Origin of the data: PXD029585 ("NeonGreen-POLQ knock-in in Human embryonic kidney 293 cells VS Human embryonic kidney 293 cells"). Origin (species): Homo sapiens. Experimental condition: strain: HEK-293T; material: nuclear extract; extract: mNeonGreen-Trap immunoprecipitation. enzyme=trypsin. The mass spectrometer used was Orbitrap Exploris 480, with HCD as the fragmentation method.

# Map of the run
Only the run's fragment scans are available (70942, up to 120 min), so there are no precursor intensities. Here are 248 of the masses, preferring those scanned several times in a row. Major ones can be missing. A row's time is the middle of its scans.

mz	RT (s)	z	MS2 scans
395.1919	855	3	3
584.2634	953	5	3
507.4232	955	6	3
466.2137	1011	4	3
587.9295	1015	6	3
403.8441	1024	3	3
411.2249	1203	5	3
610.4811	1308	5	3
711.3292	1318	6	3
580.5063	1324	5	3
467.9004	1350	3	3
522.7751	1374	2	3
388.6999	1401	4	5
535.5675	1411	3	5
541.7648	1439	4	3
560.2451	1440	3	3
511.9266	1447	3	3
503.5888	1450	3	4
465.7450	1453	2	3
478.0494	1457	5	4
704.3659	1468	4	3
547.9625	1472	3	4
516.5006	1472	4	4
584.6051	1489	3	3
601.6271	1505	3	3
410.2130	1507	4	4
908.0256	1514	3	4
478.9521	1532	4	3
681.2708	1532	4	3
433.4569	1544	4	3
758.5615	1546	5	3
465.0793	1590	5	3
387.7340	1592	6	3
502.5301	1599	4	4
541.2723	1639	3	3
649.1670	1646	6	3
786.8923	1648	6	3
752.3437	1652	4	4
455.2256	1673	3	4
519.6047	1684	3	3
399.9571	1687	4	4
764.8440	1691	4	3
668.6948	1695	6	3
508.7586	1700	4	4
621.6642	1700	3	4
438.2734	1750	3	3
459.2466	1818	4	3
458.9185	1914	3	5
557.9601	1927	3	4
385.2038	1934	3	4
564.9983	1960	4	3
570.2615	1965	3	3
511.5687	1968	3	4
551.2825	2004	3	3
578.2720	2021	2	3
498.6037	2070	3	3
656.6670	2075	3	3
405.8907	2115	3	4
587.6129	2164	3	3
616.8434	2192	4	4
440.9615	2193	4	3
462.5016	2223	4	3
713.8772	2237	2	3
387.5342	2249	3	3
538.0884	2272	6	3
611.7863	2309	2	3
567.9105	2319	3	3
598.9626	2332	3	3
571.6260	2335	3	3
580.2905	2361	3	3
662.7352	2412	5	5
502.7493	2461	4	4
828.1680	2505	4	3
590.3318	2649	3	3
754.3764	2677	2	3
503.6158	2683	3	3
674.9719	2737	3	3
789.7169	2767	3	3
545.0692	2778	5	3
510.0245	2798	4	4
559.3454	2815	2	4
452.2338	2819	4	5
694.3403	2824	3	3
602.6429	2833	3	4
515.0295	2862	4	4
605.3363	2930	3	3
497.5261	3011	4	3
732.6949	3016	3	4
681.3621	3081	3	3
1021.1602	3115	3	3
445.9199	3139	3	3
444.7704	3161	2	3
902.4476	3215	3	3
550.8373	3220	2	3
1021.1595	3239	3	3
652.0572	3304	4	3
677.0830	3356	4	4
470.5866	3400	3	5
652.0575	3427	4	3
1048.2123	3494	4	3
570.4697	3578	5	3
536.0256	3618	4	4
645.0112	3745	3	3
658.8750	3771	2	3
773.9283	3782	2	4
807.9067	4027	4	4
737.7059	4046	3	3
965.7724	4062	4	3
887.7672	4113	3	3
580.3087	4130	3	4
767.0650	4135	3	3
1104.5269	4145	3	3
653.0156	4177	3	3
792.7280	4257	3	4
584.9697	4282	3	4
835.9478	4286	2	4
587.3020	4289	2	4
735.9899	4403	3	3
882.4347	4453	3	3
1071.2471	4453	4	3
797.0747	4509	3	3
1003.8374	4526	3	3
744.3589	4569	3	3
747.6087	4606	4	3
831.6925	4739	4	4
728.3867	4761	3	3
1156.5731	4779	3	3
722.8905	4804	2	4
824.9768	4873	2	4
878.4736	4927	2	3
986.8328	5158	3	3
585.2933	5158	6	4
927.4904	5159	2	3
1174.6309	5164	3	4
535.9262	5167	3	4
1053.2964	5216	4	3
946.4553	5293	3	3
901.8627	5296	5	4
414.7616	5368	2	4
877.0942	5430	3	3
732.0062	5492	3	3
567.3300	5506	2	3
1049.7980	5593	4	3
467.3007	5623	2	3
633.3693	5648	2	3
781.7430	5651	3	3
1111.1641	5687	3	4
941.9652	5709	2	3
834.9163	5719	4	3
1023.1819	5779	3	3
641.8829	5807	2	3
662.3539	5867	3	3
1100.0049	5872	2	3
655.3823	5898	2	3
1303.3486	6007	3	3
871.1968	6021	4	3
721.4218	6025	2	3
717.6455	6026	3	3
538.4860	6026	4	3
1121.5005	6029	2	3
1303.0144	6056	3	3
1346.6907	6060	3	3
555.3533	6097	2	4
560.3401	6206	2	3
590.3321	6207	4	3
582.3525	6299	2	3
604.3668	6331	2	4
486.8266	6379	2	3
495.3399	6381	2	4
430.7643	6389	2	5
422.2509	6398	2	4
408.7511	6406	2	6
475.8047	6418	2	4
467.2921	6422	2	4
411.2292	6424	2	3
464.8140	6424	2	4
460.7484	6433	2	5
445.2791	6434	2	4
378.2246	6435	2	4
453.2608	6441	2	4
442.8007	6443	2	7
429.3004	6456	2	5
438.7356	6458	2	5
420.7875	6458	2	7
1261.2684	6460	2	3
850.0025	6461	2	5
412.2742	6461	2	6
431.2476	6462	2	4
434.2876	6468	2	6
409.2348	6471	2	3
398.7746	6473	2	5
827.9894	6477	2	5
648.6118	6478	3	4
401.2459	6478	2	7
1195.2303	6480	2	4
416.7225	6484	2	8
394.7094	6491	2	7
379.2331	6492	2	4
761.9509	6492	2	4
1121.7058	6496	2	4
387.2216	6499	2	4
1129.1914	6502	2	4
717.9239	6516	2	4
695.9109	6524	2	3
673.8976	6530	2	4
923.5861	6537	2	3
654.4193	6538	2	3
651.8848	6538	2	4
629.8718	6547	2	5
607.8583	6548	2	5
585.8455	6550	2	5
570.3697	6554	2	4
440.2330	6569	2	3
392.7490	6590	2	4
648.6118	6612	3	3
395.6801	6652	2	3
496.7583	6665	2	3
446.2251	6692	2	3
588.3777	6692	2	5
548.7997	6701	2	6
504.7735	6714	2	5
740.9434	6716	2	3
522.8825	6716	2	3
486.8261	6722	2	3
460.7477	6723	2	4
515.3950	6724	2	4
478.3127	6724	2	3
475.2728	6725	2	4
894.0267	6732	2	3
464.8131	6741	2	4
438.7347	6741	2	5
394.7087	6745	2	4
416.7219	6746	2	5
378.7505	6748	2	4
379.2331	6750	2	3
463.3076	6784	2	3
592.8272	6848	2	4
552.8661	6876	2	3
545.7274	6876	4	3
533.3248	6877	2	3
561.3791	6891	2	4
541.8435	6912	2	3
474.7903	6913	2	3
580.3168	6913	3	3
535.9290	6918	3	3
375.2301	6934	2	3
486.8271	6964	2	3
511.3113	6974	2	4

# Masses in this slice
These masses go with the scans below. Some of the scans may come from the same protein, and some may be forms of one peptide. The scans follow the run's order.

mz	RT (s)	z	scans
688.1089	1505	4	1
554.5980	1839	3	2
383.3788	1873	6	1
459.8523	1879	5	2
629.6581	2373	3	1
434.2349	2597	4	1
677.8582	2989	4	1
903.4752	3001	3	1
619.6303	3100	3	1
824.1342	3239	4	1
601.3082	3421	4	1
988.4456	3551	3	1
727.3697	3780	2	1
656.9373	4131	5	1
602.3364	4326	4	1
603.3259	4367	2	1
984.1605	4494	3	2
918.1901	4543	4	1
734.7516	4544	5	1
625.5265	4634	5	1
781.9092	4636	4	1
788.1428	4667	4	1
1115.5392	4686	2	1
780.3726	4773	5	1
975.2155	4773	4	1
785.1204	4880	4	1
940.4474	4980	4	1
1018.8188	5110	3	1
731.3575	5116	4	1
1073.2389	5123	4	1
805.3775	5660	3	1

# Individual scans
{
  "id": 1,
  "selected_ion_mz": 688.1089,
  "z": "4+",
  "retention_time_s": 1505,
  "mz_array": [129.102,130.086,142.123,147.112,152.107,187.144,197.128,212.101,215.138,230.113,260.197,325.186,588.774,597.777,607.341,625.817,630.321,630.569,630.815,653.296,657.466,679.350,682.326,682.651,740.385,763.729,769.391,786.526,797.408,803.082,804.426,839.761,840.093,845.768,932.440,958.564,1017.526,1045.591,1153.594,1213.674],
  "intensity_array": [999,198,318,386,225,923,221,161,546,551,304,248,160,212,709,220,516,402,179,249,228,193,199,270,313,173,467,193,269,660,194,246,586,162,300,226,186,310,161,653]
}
Ranking:
#1 LTQTSGQSTHTHKEPASGDEGIKVLK 90%
From: Proliferation marker protein Ki-67 (MKI67, P46013)
What each peak is:
129.10: y1-H2O
130.09: y1-NH3
147.11: y1
187.14: a2
197.13: b2-H2O
212.10: TQ-H2O internal
215.14: b2
230.11: TQ internal
260.20: y2
325.19: b3-H2O
607.34: y12(2+)
657.47: y6
740.39: y21(3+)
769.39: y22(3+)
803.08: y23(3+)
804.43: y15(2+)
845.77: y24(3+)
958.56: y9
1017.53: y19(2+)
1045.59: y10
1153.59: y22(2+)
1213.67: y12

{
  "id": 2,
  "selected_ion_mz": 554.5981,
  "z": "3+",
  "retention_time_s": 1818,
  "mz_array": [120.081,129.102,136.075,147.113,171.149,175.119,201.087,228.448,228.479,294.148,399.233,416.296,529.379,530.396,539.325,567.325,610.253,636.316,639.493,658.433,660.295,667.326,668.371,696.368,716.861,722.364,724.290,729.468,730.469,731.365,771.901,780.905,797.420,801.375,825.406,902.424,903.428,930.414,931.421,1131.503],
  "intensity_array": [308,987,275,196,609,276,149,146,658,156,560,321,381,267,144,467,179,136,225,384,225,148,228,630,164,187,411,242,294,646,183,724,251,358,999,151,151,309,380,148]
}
Ranking:
#1 RIEPAEELNSNDM(+15.99)K 99%
From: Proliferation marker protein Ki-67 (MKI67, P46013)
What each peak is:
129.10: y1-H2O
147.11: y1
294.15: y2
399.23: b3
567.33: b5
610.25: y5
660.30: y6-CH4SO
668.37: a6
696.37: b6
724.29: y6
797.42: a7
825.41: b7
902.42: y8-CH4SO
903.43: y8-CH4SO M+1
Looks chimeric with: VVDRDSEEAEIIRK (3+, m/z 553.63): y3 416.30, y4 529.38, b7 801.38, b8 930.41

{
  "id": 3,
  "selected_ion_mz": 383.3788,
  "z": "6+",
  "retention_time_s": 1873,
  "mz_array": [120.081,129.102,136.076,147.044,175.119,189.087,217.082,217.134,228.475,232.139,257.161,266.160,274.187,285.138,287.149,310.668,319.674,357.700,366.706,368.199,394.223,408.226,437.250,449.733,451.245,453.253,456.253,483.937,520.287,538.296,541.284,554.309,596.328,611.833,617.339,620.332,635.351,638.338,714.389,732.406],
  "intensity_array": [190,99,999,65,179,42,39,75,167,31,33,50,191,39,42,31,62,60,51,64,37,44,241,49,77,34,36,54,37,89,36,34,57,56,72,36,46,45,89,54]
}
Ranking:
#1 FRVQVSEAGVHRPHVGGIHGR 90%
From: E3 ubiquitin-protein ligase UHRF2 (UHRF2, Q96PU4)
What each peak is:
120.08: imm F
175.12: y1
232.14: y2
266.16: b4(2+)
287.15: b2-NH3
408.23: y11(3+)
456.25: b12(3+)
483.94: y14(3+)
596.33: y6
611.83: y11(2+)
732.41: b13(2+)

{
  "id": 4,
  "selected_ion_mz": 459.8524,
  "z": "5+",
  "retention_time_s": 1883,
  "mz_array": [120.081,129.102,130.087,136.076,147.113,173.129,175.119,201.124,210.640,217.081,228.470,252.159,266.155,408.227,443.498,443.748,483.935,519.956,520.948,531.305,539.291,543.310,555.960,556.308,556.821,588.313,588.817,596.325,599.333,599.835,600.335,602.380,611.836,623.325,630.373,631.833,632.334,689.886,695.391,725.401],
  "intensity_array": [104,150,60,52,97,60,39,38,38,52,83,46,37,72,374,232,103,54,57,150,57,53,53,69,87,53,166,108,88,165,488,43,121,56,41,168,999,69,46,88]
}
The same neutral mass as scan 3, in a different charge state and at about the same time. Shared peaks include scan 3's b4(2+), y1, y6, y11(2+), y11(3+) and y14(3+).
Ranking:
#1 FRVQVSEAGVHRPHVGGIHGR 90%
From: E3 ubiquitin-protein ligase UHRF2 (UHRF2, Q96PU4)
What each peak is:
120.08: imm F
175.12: y1
266.16: b4(2+)
408.23: y11(3+)
483.94: y14(3+)
531.31: b4
543.31: y10(2+)
555.96: y16(3+)
596.33: y6
602.38: a5
611.84: y11(2+)
630.37: b5
689.89: y13(2+)
695.39: y7
725.40: y14(2+)

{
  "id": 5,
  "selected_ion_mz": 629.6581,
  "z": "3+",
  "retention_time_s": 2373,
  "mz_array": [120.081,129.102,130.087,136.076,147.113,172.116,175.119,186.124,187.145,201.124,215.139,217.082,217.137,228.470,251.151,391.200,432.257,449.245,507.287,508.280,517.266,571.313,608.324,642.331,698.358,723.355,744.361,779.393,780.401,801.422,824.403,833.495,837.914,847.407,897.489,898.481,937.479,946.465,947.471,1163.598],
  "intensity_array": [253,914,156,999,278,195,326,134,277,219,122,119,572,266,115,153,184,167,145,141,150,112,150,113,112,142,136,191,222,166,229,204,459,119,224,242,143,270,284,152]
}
Ranking:
#1 IPCKSPPPELTDTATSTK isolated at M+1 90%
From: Proliferation marker protein Ki-67 (MKI67, P46013)
What each peak is:
129.10: y1-H2O
130.09: y1-NH3
147.11: y1
608.32: y6
723.36: y7
824.40: y8
937.48: y9
1163.60: b11

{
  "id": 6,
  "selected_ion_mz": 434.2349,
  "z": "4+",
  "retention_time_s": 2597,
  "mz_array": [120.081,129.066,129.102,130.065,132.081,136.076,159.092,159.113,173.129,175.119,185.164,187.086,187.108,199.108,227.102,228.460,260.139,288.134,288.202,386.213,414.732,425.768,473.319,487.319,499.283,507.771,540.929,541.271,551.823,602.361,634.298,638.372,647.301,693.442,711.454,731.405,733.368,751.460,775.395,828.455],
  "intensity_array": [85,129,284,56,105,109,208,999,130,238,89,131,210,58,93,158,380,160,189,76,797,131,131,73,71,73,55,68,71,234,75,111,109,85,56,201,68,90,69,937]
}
Ranking:
#1 INRAYEVLKDEDLR 90%
From: DnaJ homolog subfamily C member 10 (DNAJC10, Q8IXB1)
What each peak is:
136.08: imm Y
175.12: y1
288.20: y2
647.30: y5
775.40: y6
Looks chimeric with: SVTWPEEGKLR (3+, m/z 434.57): b2 187.11, y4 473.32, y5 602.36, y6 731.41, y7 828.46

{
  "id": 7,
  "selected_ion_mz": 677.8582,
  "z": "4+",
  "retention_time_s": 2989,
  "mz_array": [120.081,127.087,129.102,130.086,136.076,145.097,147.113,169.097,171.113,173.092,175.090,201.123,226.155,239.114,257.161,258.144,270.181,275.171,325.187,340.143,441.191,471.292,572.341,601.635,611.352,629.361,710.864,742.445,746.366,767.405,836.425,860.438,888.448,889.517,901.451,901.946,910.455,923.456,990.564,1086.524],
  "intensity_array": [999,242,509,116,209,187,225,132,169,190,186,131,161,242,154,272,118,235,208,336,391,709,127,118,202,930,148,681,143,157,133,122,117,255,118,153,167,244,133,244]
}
Ranking:
#1 AMHTPKPAVGEEKDINTFLGTPVQK 99%
From: Proliferation marker protein Ki-67 (MKI67, P46013)
What each peak is:
120.08: imm F
129.10: y1-H2O
130.09: y1-NH3
147.11: y1
169.10: PA internal
171.11: AV internal
175.09: a2
226.16: PK internal
239.11: HT internal
257.16: y2-H2O
258.14: y2-NH3
275.17: y2
325.19: PVQ internal
340.14: b3
441.19: b4
471.29: y4
572.34: y5
611.35: y6-H2O
629.36: y6
742.45: y7
746.37: b14(2+)
889.52: y8
901.45: b17-H2O(2+)
901.95: b17-NH3(2+)
910.46: b17(2+)
990.56: y9

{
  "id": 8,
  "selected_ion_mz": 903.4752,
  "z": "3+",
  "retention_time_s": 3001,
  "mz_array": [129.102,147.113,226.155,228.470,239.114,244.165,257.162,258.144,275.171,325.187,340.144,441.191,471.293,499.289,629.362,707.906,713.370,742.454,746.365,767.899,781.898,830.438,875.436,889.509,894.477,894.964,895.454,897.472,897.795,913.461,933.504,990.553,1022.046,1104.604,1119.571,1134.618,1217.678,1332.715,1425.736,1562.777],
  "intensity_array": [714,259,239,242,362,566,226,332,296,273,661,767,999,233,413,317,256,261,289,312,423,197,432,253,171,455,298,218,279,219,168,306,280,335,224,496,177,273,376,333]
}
The same neutral mass as scan 7, at another charge and at about the same time. Shared peaks include scan 7's b4, b14(2+), y1, y2, y4, y6, y8 and y9.
Ranking:
#1 AMHTPKPAVGEEKDINTFLGTPVQK 99%
From: Proliferation marker protein Ki-67 (MKI67, P46013)
What each peak is:
129.10: y1-H2O
147.11: y1
226.16: PK internal
239.11: HT internal
257.16: y2-H2O
258.14: y2-NH3
275.17: y2
325.19: PVQ internal
340.14: b3
441.19: b4
471.29: y4
629.36: y6
746.37: b14(2+)
889.51: y8
897.47: parent-H2O(3+)
897.80: parent-NH3(3+)
933.50: b9
990.55: y9
1022.05: y19(2+)
1104.60: y10
1119.57: b11
1134.62: y21(2+)
1217.68: y11
1332.72: y12

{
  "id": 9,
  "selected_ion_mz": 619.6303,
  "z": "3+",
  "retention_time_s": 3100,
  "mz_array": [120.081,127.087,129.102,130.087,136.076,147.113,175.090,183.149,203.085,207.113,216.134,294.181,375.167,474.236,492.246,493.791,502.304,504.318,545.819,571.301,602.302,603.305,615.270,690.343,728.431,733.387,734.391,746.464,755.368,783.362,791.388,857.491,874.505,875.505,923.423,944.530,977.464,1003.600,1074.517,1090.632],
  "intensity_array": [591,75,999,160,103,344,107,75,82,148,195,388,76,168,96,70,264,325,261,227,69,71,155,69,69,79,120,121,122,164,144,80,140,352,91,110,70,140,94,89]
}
Ranking:
#1 RDDVEPAPWTSEGIER 90%
From: E3 ubiquitin-protein ligase UHRF2 (UHRF2, Q96PU4)
What each peak is:
603.31: y5
615.27: b5
690.34: y6
755.37: a7
783.36: b7
791.39: y7
977.46: y8
1074.52: y9
Looks chimeric with: FSKEQLPIFK (2+, m/z 618.85): y1 147.11, y2 294.18, b4 492.25, y4 504.32, b6 733.39, y7 874.51

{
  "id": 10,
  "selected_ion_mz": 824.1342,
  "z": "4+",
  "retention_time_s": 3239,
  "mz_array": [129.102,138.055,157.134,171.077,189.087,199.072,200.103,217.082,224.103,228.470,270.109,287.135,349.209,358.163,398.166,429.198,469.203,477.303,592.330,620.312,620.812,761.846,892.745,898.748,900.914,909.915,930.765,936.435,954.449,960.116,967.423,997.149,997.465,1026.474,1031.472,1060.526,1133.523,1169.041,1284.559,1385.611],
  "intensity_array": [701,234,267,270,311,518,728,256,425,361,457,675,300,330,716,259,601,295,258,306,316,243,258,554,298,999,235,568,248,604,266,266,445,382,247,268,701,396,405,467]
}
Ranking:
#1 ESAQAIEDLAGFKDPAAGHTEESMTDDKTTK 99%
From: Proliferation marker protein Ki-67 (MKI67, P46013)
What each peak is:
129.10: y1-H2O
189.09: a2
199.07: b2-H2O
200.10: AQ internal
217.08: b2
270.11: b3-H2O
287.14: SAQ internal
349.21: y3
358.16: IED internal
398.17: b4-H2O
429.20: AIED internal
469.20: b5-H2O
477.30: y4
592.33: y5
761.85: y13(2+)
898.75: y25(3+)
900.91: y17-H2O(2+)
909.92: y17(2+)
936.44: y26(3+)
960.12: y27(3+)
967.42: y18(2+)
1026.47: y9
1031.47: y19(2+)
1133.52: y21(2+)
1169.04: y22(2+)
1284.56: y11
1385.61: y12

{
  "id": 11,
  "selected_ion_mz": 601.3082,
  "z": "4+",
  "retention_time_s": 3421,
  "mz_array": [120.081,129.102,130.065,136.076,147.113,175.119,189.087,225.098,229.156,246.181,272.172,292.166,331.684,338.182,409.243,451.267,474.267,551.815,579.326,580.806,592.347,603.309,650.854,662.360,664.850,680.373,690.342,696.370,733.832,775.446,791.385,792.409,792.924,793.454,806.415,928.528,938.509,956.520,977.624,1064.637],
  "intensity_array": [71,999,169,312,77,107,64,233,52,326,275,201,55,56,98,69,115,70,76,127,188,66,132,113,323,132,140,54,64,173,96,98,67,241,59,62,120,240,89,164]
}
Compared with scan 9, this peptide measures about 545.33 Da heavier. The peaks in common include that scan's y5, y6 and y7.
Ranking:
#1 YLLRRDDVEPAPWTSEGIER 90%
From: E3 ubiquitin-protein ligase UHRF2 (UHRF2, Q96PU4)
What each peak is:
136.08: imm Y
175.12: y1
474.27: y4
580.81: b9(2+)
603.31: y5
664.85: b11(2+)
690.34: y6
791.39: y7
806.42: b13(2+)
Looks chimeric with: HSLLQTLYKV (2+, m/z 601.35): b2 225.10, y2 246.18, b3 338.18, y3 409.24, b4 451.27, b5 579.33, b6 680.37, b7 793.45, b8 956.52, y9 1064.64

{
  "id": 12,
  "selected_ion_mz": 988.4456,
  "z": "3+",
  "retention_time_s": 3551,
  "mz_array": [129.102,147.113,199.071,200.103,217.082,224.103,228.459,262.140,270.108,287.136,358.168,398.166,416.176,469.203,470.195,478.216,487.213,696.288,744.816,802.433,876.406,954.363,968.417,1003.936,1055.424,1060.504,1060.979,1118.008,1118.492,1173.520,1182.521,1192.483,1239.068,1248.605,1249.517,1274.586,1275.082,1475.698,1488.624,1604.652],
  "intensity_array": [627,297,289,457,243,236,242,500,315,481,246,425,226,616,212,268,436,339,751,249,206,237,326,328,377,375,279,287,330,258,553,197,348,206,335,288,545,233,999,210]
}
Relative to scan 10, this peptide measures about 330.19 Da lighter. Shared peaks include scan 10's b2. Moved by the same mass: that scan's y4 to 147.11 (y1 here), y5 to 262.14 (y2 here), y9 to 696.29 (y6 here), y11 to 954.36 (y8 here), y12 to 1055.42 (y9 here).
Ranking:
#1 ESAQAIEDLAGFKDPAAGHTEESMTDDK 99%
From: Proliferation marker protein Ki-67 (MKI67, P46013)
What each peak is:
129.10: y1-H2O
147.11: y1
199.07: b2-H2O
200.10: AQ internal
217.08: b2
262.14: y2
270.11: b3-H2O
287.14: SAQ internal
398.17: b4-H2O
416.18: b4
469.20: b5-H2O
470.20: b5-NH3
478.22: y4
487.21: b5
696.29: y6
744.82: y14(2+)
954.36: y8
968.42: y18(2+)
1003.94: y19(2+)
1055.42: y9
1060.50: y20(2+)
1060.98: b21-H2O(2+)
1118.01: y21(2+)
1173.52: y22-H2O(2+)
1182.52: y22(2+)
1192.48: y10
1239.07: y23(2+)
1249.52: y11
1274.59: y24(2+)
1275.08: y24(2+) M+1
1475.70: b14
1488.62: y14

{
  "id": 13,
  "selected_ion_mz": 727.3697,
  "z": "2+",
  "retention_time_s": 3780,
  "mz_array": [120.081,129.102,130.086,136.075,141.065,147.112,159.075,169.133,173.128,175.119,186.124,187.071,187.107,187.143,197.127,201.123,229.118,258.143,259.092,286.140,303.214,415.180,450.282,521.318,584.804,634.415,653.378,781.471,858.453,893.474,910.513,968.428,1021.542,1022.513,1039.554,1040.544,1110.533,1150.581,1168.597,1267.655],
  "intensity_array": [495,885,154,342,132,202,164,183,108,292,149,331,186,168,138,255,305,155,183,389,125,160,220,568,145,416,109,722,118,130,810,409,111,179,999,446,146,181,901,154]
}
Ranking:
#1 ADVEEEFLAFRK 99%
From: Proliferation marker protein Ki-67 (MKI67, P46013)
What each peak is:
120.08: imm F
129.10: y1-H2O
130.09: y1-NH3
147.11: y1
159.08: a2
187.07: b2
201.12: VE-CO internal
229.12: VE internal
258.14: a3
259.09: EE internal
286.14: b3
303.21: y2
415.18: b4
450.28: y3
521.32: y4
584.80: y9(2+)
781.47: y6
910.51: y7
1021.54: y8-H2O
1039.55: y8
1150.58: y9-H2O
1168.60: y9
1267.66: y10

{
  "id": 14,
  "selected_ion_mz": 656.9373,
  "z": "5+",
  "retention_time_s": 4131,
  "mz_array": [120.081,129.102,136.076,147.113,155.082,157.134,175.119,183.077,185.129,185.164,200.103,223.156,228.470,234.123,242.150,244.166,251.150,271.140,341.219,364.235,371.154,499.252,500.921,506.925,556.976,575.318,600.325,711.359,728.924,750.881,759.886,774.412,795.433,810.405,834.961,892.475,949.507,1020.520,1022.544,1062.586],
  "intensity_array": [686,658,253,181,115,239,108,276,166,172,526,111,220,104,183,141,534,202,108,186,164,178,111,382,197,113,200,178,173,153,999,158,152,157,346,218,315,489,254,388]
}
Ranking:
#1 AQALEDLAGFKELFQTPGTDKPTTDEKTTK 60%
From: Proliferation marker protein Ki-67 (MKI67, P46013), if the peptide is right
What each peak is:
120.08: imm F
129.10: y1-H2O
147.11: y1
155.08: PG internal
157.13: AL-CO internal
183.08: b2-NH3
185.13: AL internal
200.10: b2
242.15: LAG internal
271.14: b3
371.15: PGTD internal
499.25: PGTDK internal
506.93: y14(3+)
711.36: y13(2+)
750.88: y14-H2O(2+)
759.89: y14(2+)
810.41: y15(2+)
1020.52: y9

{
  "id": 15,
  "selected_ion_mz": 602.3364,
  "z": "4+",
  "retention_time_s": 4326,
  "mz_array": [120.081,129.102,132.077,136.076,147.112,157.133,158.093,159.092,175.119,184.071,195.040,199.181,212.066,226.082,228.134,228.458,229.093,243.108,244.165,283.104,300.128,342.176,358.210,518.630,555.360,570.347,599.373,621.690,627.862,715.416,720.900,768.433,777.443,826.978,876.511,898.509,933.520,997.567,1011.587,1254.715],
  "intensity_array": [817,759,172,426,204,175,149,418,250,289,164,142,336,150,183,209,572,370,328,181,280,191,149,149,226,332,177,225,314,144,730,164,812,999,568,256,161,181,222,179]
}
Ranking:
#1 NNALNQVVLWDKIVLRGDNPK 99%
From: Signal peptidase complex subunit 3 (SPCS3, P61009)
What each peak is:
129.10: y1-H2O
147.11: y1
159.09: imm W
212.07: b2-NH3
228.13: LN internal
229.09: b2
243.11: NQ internal
244.17: y2
283.10: b3-NH3
300.13: b3
342.18: NQV internal
358.21: y3
518.63: y13(3+)
570.35: y10(2+)
627.86: y11(2+)
720.90: y12(2+)
768.43: y13-H2O(2+)
777.44: y13(2+)
826.98: y14(2+)
876.51: y15(2+)
898.51: y8
997.57: y17(2+)
1011.59: y9
1254.72: y11

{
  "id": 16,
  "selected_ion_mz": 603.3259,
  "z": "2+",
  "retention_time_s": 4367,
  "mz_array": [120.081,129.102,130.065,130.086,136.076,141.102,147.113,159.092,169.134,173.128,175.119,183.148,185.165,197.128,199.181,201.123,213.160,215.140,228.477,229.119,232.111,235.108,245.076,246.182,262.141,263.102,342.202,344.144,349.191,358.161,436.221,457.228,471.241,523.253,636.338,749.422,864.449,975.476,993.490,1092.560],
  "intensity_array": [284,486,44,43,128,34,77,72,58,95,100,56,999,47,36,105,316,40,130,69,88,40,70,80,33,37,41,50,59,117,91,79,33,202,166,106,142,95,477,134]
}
Ranking:
#1 LVEDILSSCKV 99%
From: Maternal embryonic leucine zipper kinase (MELK, Q14680)
What each peak is:
173.13: LS-CO internal
185.17: a2
201.12: LS internal
213.16: b2
229.12: VE internal
232.11: CK internal
245.08: ED internal
246.18: y2
342.20: b3
344.14: VED internal
349.19: y3
358.16: EDI internal
436.22: y4
457.23: b4
471.24: EDIL internal
523.25: y5
636.34: y6
749.42: y7
864.45: y8
975.48: y9-H2O
993.49: y9
1092.56: y10

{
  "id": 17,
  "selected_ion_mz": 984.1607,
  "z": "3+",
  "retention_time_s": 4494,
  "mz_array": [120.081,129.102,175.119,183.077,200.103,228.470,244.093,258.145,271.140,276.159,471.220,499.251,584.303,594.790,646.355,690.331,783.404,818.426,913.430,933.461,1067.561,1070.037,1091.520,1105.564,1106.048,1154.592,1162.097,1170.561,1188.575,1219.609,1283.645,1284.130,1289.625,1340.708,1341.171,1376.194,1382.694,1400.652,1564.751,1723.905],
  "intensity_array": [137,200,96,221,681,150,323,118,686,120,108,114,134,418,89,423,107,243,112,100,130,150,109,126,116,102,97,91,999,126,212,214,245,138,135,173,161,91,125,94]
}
Ranking:
#1 AQALEDLAGFKELFQTPGTDKPTTDEK 99%
From: Proliferation marker protein Ki-67 (MKI67, P46013)
What each peak is:
120.08: imm F
129.10: y1-H2O
183.08: b2-NH3
200.10: b2
258.15: y2-H2O
271.14: b3
276.16: y2
499.25: PGTDK internal
594.79: y11(2+)
690.33: y6
818.43: y7
933.46: y8
1070.04: y19(2+)
1091.52: y10
1162.10: y21(2+)
1170.56: y11-H2O
1188.58: y11
1219.61: y22(2+)
1284.13: y23(2+)
1289.63: y12
1376.19: y25(2+)
1400.65: y13-NH3
1564.75: y14

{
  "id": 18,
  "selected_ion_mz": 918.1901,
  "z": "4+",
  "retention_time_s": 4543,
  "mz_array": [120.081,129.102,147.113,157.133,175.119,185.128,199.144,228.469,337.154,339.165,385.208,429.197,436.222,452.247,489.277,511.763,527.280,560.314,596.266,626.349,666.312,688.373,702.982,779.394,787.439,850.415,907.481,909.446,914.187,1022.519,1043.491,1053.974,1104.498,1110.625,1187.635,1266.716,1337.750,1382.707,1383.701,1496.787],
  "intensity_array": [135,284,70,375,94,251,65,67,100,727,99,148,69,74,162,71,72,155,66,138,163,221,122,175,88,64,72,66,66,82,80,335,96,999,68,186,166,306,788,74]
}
Ranking:
#1 ALEDLAGFKELFQTPGHTEESMTDDKITEVSCK 90%
From: Proliferation marker protein Ki-67 (MKI67, P46013)
What each peak is:
120.08: imm F
129.10: y1-H2O
147.11: y1
157.13: a2
185.13: b2
337.15: y3
429.20: b4
436.22: y4
511.76: y9(2+)
666.31: y6
702.98: y19(3+)
779.39: y7
1022.52: y9
1043.49: y28(3+)
1053.97: y19(2+)
1104.50: y20(2+)
1187.64: b11

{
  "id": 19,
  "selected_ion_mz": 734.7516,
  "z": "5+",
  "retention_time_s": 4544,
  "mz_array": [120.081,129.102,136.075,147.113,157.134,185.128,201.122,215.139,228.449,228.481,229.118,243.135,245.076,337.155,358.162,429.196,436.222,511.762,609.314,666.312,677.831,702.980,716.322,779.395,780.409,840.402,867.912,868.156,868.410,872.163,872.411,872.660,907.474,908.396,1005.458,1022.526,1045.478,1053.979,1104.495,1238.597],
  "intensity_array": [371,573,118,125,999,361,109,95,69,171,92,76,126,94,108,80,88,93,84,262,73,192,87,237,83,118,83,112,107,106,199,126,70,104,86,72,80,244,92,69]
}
Same neutral mass as scan 18, at another charge and at about the same time. The peaks in common include that scan's y4, y6, y7, y9, y9(2+), y19(2+), y19(3+) and y20(2+).
Ranking:
#1 ALEDLAGFKELFQTPGHTEESMTDDKITEVSCK 90%
From: Proliferation marker protein Ki-67 (MKI67, P46013)
What each peak is:
120.08: imm F
129.10: y1-H2O
147.11: y1
157.13: a2
185.13: b2
201.12: DL-CO internal
215.14: IT internal
229.12: DL internal
243.14: LE internal
245.08: ED internal
337.16: y3
358.16: LED internal
429.20: b4
436.22: y4
511.76: y9(2+)
666.31: y6
702.98: y19(3+)
779.40: y7
908.40: y16(2+)
1005.46: y18(2+)
1022.53: y9
1053.98: y19(2+)
1104.50: y20(2+)
1238.60: y11

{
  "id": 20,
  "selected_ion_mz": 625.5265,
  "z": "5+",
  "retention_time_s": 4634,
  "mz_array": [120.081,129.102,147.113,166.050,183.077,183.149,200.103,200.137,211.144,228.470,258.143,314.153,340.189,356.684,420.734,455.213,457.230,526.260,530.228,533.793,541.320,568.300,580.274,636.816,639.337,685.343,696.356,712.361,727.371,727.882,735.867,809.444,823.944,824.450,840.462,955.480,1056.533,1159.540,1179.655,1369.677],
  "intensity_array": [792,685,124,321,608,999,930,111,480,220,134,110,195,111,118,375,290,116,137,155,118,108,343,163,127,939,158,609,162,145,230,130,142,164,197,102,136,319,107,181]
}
Ranking:
#1 AQPLEDLAGLKELFQTPICTDKPTTHEK 90%
From: Proliferation marker protein Ki-67 (MKI67, P46013)
What each peak is:
120.08: imm F
129.10: y1-H2O
147.11: y1
183.08: b2-NH3
183.15: PL-CO internal
200.10: b2
211.14: PL internal
258.14: y2-H2O
314.15: PIC internal
340.19: PLE internal
356.68: y6(2+)
420.73: y7(2+)
455.21: PLED internal
457.23: y12(3+)
530.23: PICTD internal
568.30: PLEDL internal
580.27: y10(2+)
636.82: y11(2+)
639.34: PLEDLA internal
685.34: y12(2+)
712.36: y6
735.87: y13(2+)
840.46: y7
955.48: y8
1056.53: y9
1159.54: y10
1369.68: y12

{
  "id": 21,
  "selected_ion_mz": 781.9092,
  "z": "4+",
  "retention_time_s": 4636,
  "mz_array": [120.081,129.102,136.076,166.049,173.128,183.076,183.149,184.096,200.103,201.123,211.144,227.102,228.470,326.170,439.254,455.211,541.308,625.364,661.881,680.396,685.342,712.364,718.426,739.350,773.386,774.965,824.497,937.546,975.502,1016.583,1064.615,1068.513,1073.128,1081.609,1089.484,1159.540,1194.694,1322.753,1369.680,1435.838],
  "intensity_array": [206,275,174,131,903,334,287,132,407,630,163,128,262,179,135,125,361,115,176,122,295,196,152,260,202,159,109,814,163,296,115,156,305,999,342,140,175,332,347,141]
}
Ranking:
#1 AQPLEDLAGLKELFQTPICTDKPTTHEK isolated at M+1 60%
From: Proliferation marker protein Ki-67 (MKI67, P46013), if the peptide is right
What each peak is:
120.08: imm F
129.10: y1-H2O
183.08: b2-NH3
200.10: b2
685.34: y12(2+)
712.36: y6
975.50: y26(3+)
1159.54: y10
1369.68: y12

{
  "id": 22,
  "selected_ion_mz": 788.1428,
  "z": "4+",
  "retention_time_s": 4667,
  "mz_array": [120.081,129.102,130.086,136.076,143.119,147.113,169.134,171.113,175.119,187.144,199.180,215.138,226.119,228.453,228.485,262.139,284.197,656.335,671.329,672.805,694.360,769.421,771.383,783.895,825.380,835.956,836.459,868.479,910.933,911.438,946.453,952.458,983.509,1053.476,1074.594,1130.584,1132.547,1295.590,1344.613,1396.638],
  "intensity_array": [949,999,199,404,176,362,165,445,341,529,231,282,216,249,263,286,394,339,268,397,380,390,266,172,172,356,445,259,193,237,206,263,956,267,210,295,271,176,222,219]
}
Ranking:
#1 ARALEDLVDFKELFSAPGHTEESMTIDK 90%
From: Proliferation marker protein Ki-67 (MKI67, P46013)
What each peak is:
120.08: imm F
129.10: y1-H2O
130.09: y1-NH3
147.11: y1
187.14: TI-CO internal
215.14: TI internal
226.12: APG internal
262.14: y2
656.34: b6
672.81: y12(2+)
694.36: b12(2+)
769.42: b7
783.90: parent-NH3(4+)
825.38: y15(2+)
868.48: b8
946.45: y17(2+)
983.51: b9
1053.48: y9
1130.58: b10
1132.55: y20-H2O(2+)
1344.61: y12

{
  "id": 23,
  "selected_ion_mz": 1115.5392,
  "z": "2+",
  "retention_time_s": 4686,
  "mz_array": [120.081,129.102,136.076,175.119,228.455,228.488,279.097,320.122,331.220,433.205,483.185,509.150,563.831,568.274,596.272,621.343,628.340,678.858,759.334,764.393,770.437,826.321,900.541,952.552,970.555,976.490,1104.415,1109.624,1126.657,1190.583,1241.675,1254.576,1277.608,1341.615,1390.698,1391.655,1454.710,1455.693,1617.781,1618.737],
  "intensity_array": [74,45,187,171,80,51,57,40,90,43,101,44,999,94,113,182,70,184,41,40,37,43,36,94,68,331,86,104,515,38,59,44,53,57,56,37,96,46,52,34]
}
Ranking:
#1 YDFGIYDDDPEIITLERR 99%
From: DnaJ homolog subfamily C member 10 (DNAJC10, Q8IXB1)
What each peak is:
120.08: imm F
136.08: imm Y
175.12: y1
279.10: b2
320.12: DFG internal
331.22: y2
433.21: DFGI internal
483.19: b4
509.15: YDDD internal
563.83: y9(2+)
568.27: a5
596.27: b5
621.34: y10(2+)
678.86: y11(2+)
759.33: b6
976.49: y16(2+)
1104.42: b9
1109.62: y9-NH3
1126.66: y9
1241.68: y10
1454.71: y12-NH3
1617.78: y13-NH3

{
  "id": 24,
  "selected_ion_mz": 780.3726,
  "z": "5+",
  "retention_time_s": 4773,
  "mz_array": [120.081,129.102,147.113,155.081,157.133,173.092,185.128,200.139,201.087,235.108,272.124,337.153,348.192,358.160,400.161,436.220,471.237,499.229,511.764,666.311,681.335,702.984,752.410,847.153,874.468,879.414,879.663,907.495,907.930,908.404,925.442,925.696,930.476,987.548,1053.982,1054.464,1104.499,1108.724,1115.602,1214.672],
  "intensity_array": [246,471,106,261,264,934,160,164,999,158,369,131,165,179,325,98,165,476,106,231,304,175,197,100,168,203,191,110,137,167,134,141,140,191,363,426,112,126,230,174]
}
Ranking:
#1 AEALEDLVGFKELFQTPGHTEESMTDDKITEVSCK 90%
From: Proliferation marker protein Ki-67 (MKI67, P46013)
What each peak is:
120.08: imm F
129.10: y1-H2O
147.11: y1
155.08: PG internal
157.13: AL-CO internal
173.09: a2
185.13: AL internal
201.09: b2
272.12: b3
337.15: y3
358.16: LED internal
436.22: y4
511.76: y9(2+)
666.31: y6
702.98: y19(3+)
907.50: y8
908.40: y16(2+)
1053.98: y19(2+)
1104.50: y20(2+)

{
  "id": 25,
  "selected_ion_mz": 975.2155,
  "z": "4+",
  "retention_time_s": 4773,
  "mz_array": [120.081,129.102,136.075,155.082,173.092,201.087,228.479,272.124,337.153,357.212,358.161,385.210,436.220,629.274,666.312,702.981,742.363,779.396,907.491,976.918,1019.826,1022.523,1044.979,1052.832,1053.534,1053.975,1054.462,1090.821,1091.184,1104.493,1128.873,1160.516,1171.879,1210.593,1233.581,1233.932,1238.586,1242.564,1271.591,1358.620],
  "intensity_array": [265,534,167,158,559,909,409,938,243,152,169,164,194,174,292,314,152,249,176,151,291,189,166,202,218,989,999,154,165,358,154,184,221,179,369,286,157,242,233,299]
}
Same neutral mass as scan 24, at another charge and at about the same time. The peaks in common include scan 24's b3, y3, y4, y6, y8, y19(2+), y19(3+) and y20(2+).
Ranking:
#1 AEALEDLVGFKELFQTPGHTEESMTDDKITEVSCK 99%
From: Proliferation marker protein Ki-67 (MKI67, P46013)
What each peak is:
120.08: imm F
129.10: y1-H2O
155.08: PG internal
173.09: a2
201.09: b2
272.12: b3
337.15: y3
357.21: a4
358.16: LED internal
385.21: b4
436.22: y4
629.27: b6
666.31: y6
702.98: y19(3+)
742.36: b7
779.40: y7
907.49: y8
976.92: y17(2+)
1019.83: y27(3+)
1022.52: y9
1044.98: y19-H2O(2+)
1052.83: y28(3+)
1053.98: y19(2+)
1104.49: y20(2+)
1128.87: y30(3+)
1171.88: y31(3+)
1238.59: y11

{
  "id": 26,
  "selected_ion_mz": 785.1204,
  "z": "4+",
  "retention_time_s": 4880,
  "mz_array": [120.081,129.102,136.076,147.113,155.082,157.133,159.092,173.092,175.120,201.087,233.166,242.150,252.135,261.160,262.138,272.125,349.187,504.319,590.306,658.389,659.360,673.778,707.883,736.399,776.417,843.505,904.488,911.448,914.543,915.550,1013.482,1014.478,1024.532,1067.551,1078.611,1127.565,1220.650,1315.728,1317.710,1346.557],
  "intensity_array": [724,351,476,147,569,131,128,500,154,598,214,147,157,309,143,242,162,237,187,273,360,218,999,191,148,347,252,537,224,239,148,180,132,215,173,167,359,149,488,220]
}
Against scan 24, the neutral mass is about 760.37 Da lighter. Shared peaks include that scan's b2, b3 and y1.
Ranking:
#1 AEALEDLVGFKELFQTPGHTEESMTDDK 60%
From: Proliferation marker protein Ki-67 (MKI67, P46013), if the peptide is right
What each peak is:
120.08: imm F
129.10: y1-H2O
147.11: y1
173.09: a2
201.09: b2
262.14: y2
272.13: b3
673.78: y12(2+)
1346.56: y12

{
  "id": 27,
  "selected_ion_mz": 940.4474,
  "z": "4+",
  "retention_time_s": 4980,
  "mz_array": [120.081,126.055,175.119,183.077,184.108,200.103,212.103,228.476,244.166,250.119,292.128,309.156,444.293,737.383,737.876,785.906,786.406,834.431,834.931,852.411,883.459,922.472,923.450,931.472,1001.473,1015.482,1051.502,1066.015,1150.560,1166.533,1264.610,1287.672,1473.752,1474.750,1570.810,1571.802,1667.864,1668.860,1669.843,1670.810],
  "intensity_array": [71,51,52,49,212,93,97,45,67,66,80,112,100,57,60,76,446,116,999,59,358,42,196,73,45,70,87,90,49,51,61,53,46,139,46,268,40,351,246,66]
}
Ranking:
#1 AQPLEDLASFQELSQTPGHTEELAN(+0.98)GAADSFTSAPK 55%
From: Proliferation marker protein Ki-67 (MKI67, P46013), if the peptide is right
What each peak is:
120.08: imm F
183.08: b2-NH3
200.10: b2
244.17: y2
737.38: y7
852.41: y8
923.45: y9
1051.50: y11
1166.53: y12

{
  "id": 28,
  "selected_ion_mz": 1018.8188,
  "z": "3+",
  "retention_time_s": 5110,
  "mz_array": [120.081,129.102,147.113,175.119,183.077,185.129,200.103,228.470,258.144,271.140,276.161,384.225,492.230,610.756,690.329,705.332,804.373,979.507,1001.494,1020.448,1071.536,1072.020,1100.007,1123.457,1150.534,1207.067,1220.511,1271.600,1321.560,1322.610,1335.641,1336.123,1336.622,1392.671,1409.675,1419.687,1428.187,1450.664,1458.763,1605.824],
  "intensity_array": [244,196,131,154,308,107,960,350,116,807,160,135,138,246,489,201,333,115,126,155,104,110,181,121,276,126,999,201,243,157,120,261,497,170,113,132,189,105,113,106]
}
Ranking:
#1 AQALEELTGFRELFQTPCTDNPTTDEK 99%
From: Proliferation marker protein Ki-67 (MKI67, P46013)
What each peak is:
120.08: imm F
129.10: y1-H2O
147.11: y1
183.08: b2-NH3
185.13: AL internal
200.10: b2
258.14: y2-H2O
271.14: b3
384.23: b4
492.23: y4
610.76: y11(2+)
690.33: y6
804.37: y7
1020.45: y9
1100.01: y19(2+)
1123.46: y10
1150.53: y20(2+)
1207.07: y21(2+)
1220.51: y11
1271.60: y22(2+)
1321.56: y12
1336.12: y23(2+)
1336.62: y23(2+) M+1
1392.67: y24(2+)
1428.19: y25(2+)
1458.76: b13
1605.82: b14

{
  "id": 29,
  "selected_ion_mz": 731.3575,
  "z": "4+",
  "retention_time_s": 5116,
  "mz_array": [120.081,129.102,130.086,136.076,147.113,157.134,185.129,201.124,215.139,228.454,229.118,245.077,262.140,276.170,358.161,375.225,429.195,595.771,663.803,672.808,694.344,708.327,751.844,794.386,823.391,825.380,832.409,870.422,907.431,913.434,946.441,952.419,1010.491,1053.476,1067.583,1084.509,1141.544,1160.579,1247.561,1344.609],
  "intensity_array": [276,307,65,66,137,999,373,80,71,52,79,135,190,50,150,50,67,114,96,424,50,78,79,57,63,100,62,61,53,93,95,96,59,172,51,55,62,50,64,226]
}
Against scan 22, this peptide measures about 227.14 Da lighter. Recurring here: that scan's y1, y2, y9, y12, y12(2+), y15(2+) and y17(2+). Shifted by that mass: scan 22's b6 to 429.20 (b4 here).
Ranking:
#1 ALEDLVDFKELFSAPGHTEESMTIDK 99%
From: Proliferation marker protein Ki-67 (MKI67, P46013)
What each peak is:
120.08: imm F
129.10: y1-H2O
130.09: y1-NH3
147.11: y1
157.13: a2
185.13: b2
201.12: DL-CO internal
215.14: TI internal
229.12: DL internal
245.08: ED internal
262.14: y2
276.17: FK internal
358.16: LED internal
375.23: y3
429.20: b4
595.77: y10(2+)
663.80: y12-H2O(2+)
672.81: y12(2+)
694.34: y6
708.33: y13(2+)
751.84: y14(2+)
794.39: y21(3+)
823.39: y7
825.38: y15(2+)
870.42: y23(3+)
913.43: y24(3+)
946.44: y17(2+)
1010.49: y18(2+)
1053.48: y9
1141.54: y20(2+)
1160.58: b10
1247.56: y11
1344.61: y12

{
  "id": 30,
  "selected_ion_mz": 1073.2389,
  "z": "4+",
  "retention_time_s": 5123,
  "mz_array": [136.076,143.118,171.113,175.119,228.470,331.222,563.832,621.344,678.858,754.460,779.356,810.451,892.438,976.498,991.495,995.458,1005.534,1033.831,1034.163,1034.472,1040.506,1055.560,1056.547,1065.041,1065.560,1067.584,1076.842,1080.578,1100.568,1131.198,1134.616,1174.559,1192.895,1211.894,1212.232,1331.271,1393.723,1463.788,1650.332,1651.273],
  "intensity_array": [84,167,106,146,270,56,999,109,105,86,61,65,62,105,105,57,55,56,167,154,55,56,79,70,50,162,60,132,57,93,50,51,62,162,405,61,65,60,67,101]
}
Compared with scan 23, this peptide measures about 2059.86 Da heavier. The peaks in common include that scan's y1, y2, y9(2+), y10(2+), y11(2+) and y16(2+).
Ranking:
#1 GLEDNQGGQYESWNYYRYDFGIYDDDPEIITLERR 90%
From: DnaJ homolog subfamily C member 10 (DNAJC10, Q8IXB1)
What each peak is:
136.08: imm Y
143.12: a2
171.11: b2
175.12: y1
331.22: y2
563.83: y9(2+)
621.34: y10(2+)
678.86: y11(2+)
976.50: y16(2+)
1033.83: y24(3+)
1034.16: y24(3+) M+1
1076.84: y25(3+)
1131.20: y26(3+)
1192.90: y28(3+)
1211.89: y29(3+)
1212.23: y29(3+) M+1

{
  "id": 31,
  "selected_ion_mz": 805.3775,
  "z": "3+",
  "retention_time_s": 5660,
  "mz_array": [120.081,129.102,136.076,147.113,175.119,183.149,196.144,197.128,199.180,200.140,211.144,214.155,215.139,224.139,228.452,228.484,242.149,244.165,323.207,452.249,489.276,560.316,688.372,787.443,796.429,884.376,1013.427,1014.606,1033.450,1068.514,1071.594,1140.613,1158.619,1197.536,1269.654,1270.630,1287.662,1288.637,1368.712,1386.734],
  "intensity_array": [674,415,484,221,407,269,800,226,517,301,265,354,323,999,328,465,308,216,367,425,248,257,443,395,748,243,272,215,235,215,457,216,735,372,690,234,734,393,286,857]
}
Ranking:
#1 LEEENRDFLAALEDAMEQYK 90%
From: Kinesin-like protein KIF7 (KIF7, Q2M1P5)
What each peak is:
120.08: imm F
129.10: y1-H2O
136.08: imm Y
147.11: y1
215.14: a2
884.38: y7
1013.43: y8
1033.45: b8
1197.54: y10
1270.63: b11-H2O
1288.64: b11

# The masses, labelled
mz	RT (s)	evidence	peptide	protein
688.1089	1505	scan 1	LTQTSGQSTHTHKEPASGDEGIKVLK	MKI67
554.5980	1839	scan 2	RIEPAEELNSNDM(+15.99)K	MKI67
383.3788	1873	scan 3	FRVQVSEAGVHRPHVGGIHGR	UHRF2
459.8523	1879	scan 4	FRVQVSEAGVHRPHVGGIHGR	UHRF2
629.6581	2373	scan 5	IPCKSPPPELTDTATSTK isolated at M+1	MKI67
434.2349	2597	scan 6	INRAYEVLKDEDLR	DNAJC10
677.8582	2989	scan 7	AMHTPKPAVGEEKDINTFLGTPVQK	MKI67
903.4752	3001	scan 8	AMHTPKPAVGEEKDINTFLGTPVQK	MKI67
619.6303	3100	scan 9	RDDVEPAPWTSEGIER	UHRF2
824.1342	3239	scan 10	ESAQAIEDLAGFKDPAAGHTEESMTDDKTTK	MKI67
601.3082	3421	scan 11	YLLRRDDVEPAPWTSEGIER	UHRF2
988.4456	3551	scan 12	ESAQAIEDLAGFKDPAAGHTEESMTDDK	MKI67
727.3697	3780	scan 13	ADVEEEFLAFRK	MKI67
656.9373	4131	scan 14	AQALEDLAGFKELFQTPGTDKPTTDEKTTK (uncertain)	MKI67, if the peptide is right
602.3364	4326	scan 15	NNALNQVVLWDKIVLRGDNPK	SPCS3
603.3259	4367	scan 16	LVEDILSSCKV	MELK
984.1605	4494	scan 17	AQALEDLAGFKELFQTPGTDKPTTDEK	MKI67
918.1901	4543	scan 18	ALEDLAGFKELFQTPGHTEESMTDDKITEVSCK	MKI67
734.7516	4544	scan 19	ALEDLAGFKELFQTPGHTEESMTDDKITEVSCK	MKI67
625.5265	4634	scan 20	AQPLEDLAGLKELFQTPICTDKPTTHEK	MKI67
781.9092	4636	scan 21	AQPLEDLAGLKELFQTPICTDKPTTHEK isolated at M+1 (uncertain)	MKI67, if the peptide is right
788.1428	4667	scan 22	ARALEDLVDFKELFSAPGHTEESMTIDK	MKI67
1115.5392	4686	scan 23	YDFGIYDDDPEIITLERR	DNAJC10
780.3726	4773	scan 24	AEALEDLVGFKELFQTPGHTEESMTDDKITEVSCK	MKI67
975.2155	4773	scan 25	AEALEDLVGFKELFQTPGHTEESMTDDKITEVSCK	MKI67
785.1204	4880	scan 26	AEALEDLVGFKELFQTPGHTEESMTDDK (uncertain)	MKI67, if the peptide is right
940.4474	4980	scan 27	AQPLEDLASFQELSQTPGHTEELAN(+0.98)GAADSFTSAPK (uncertain)	MKI67, if the peptide is right
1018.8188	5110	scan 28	AQALEELTGFRELFQTPCTDNPTTDEK	MKI67
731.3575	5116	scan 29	ALEDLVDFKELFSAPGHTEESMTIDK	MKI67
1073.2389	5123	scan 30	GLEDNQGGQYESWNYYRYDFGIYDDDPEIITLERR	DNAJC10
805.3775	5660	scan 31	LEEENRDFLAALEDAMEQYK	KIF7

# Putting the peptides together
- Scans 1, 2, 5, 7, 8, 10, 12, 13, 17, 18, 19, 20, 22, 24, 25, 28 and 29: 14 peptides of Proliferation marker protein Ki-67 (MKI67, P46013). These scans cover residues 1781-1805, 1826-1852, 1884-1895, 1950-1982, 2188-2215, 2310-2336, 2431-2465, 2553-2580, 2584-2601, 2622-2647, 2792-2822 and 3058-3071 of its 3256 residues. Scans 14, 21, 26 and 27 may belong here too.
- Scans 3, 4, 9 and 11: 3 peptides of E3 ubiquitin-protein ligase UHRF2 (UHRF2, Q96PU4). These scans cover residues 461-481 and 608-627 of its 802 residues.
- Scans 6, 23 and 30: 3 peptides of DnaJ homolog subfamily C member 10 (DNAJC10, Q8IXB1). These scans cover residues 80-93 and 103-137 of its 793 residues.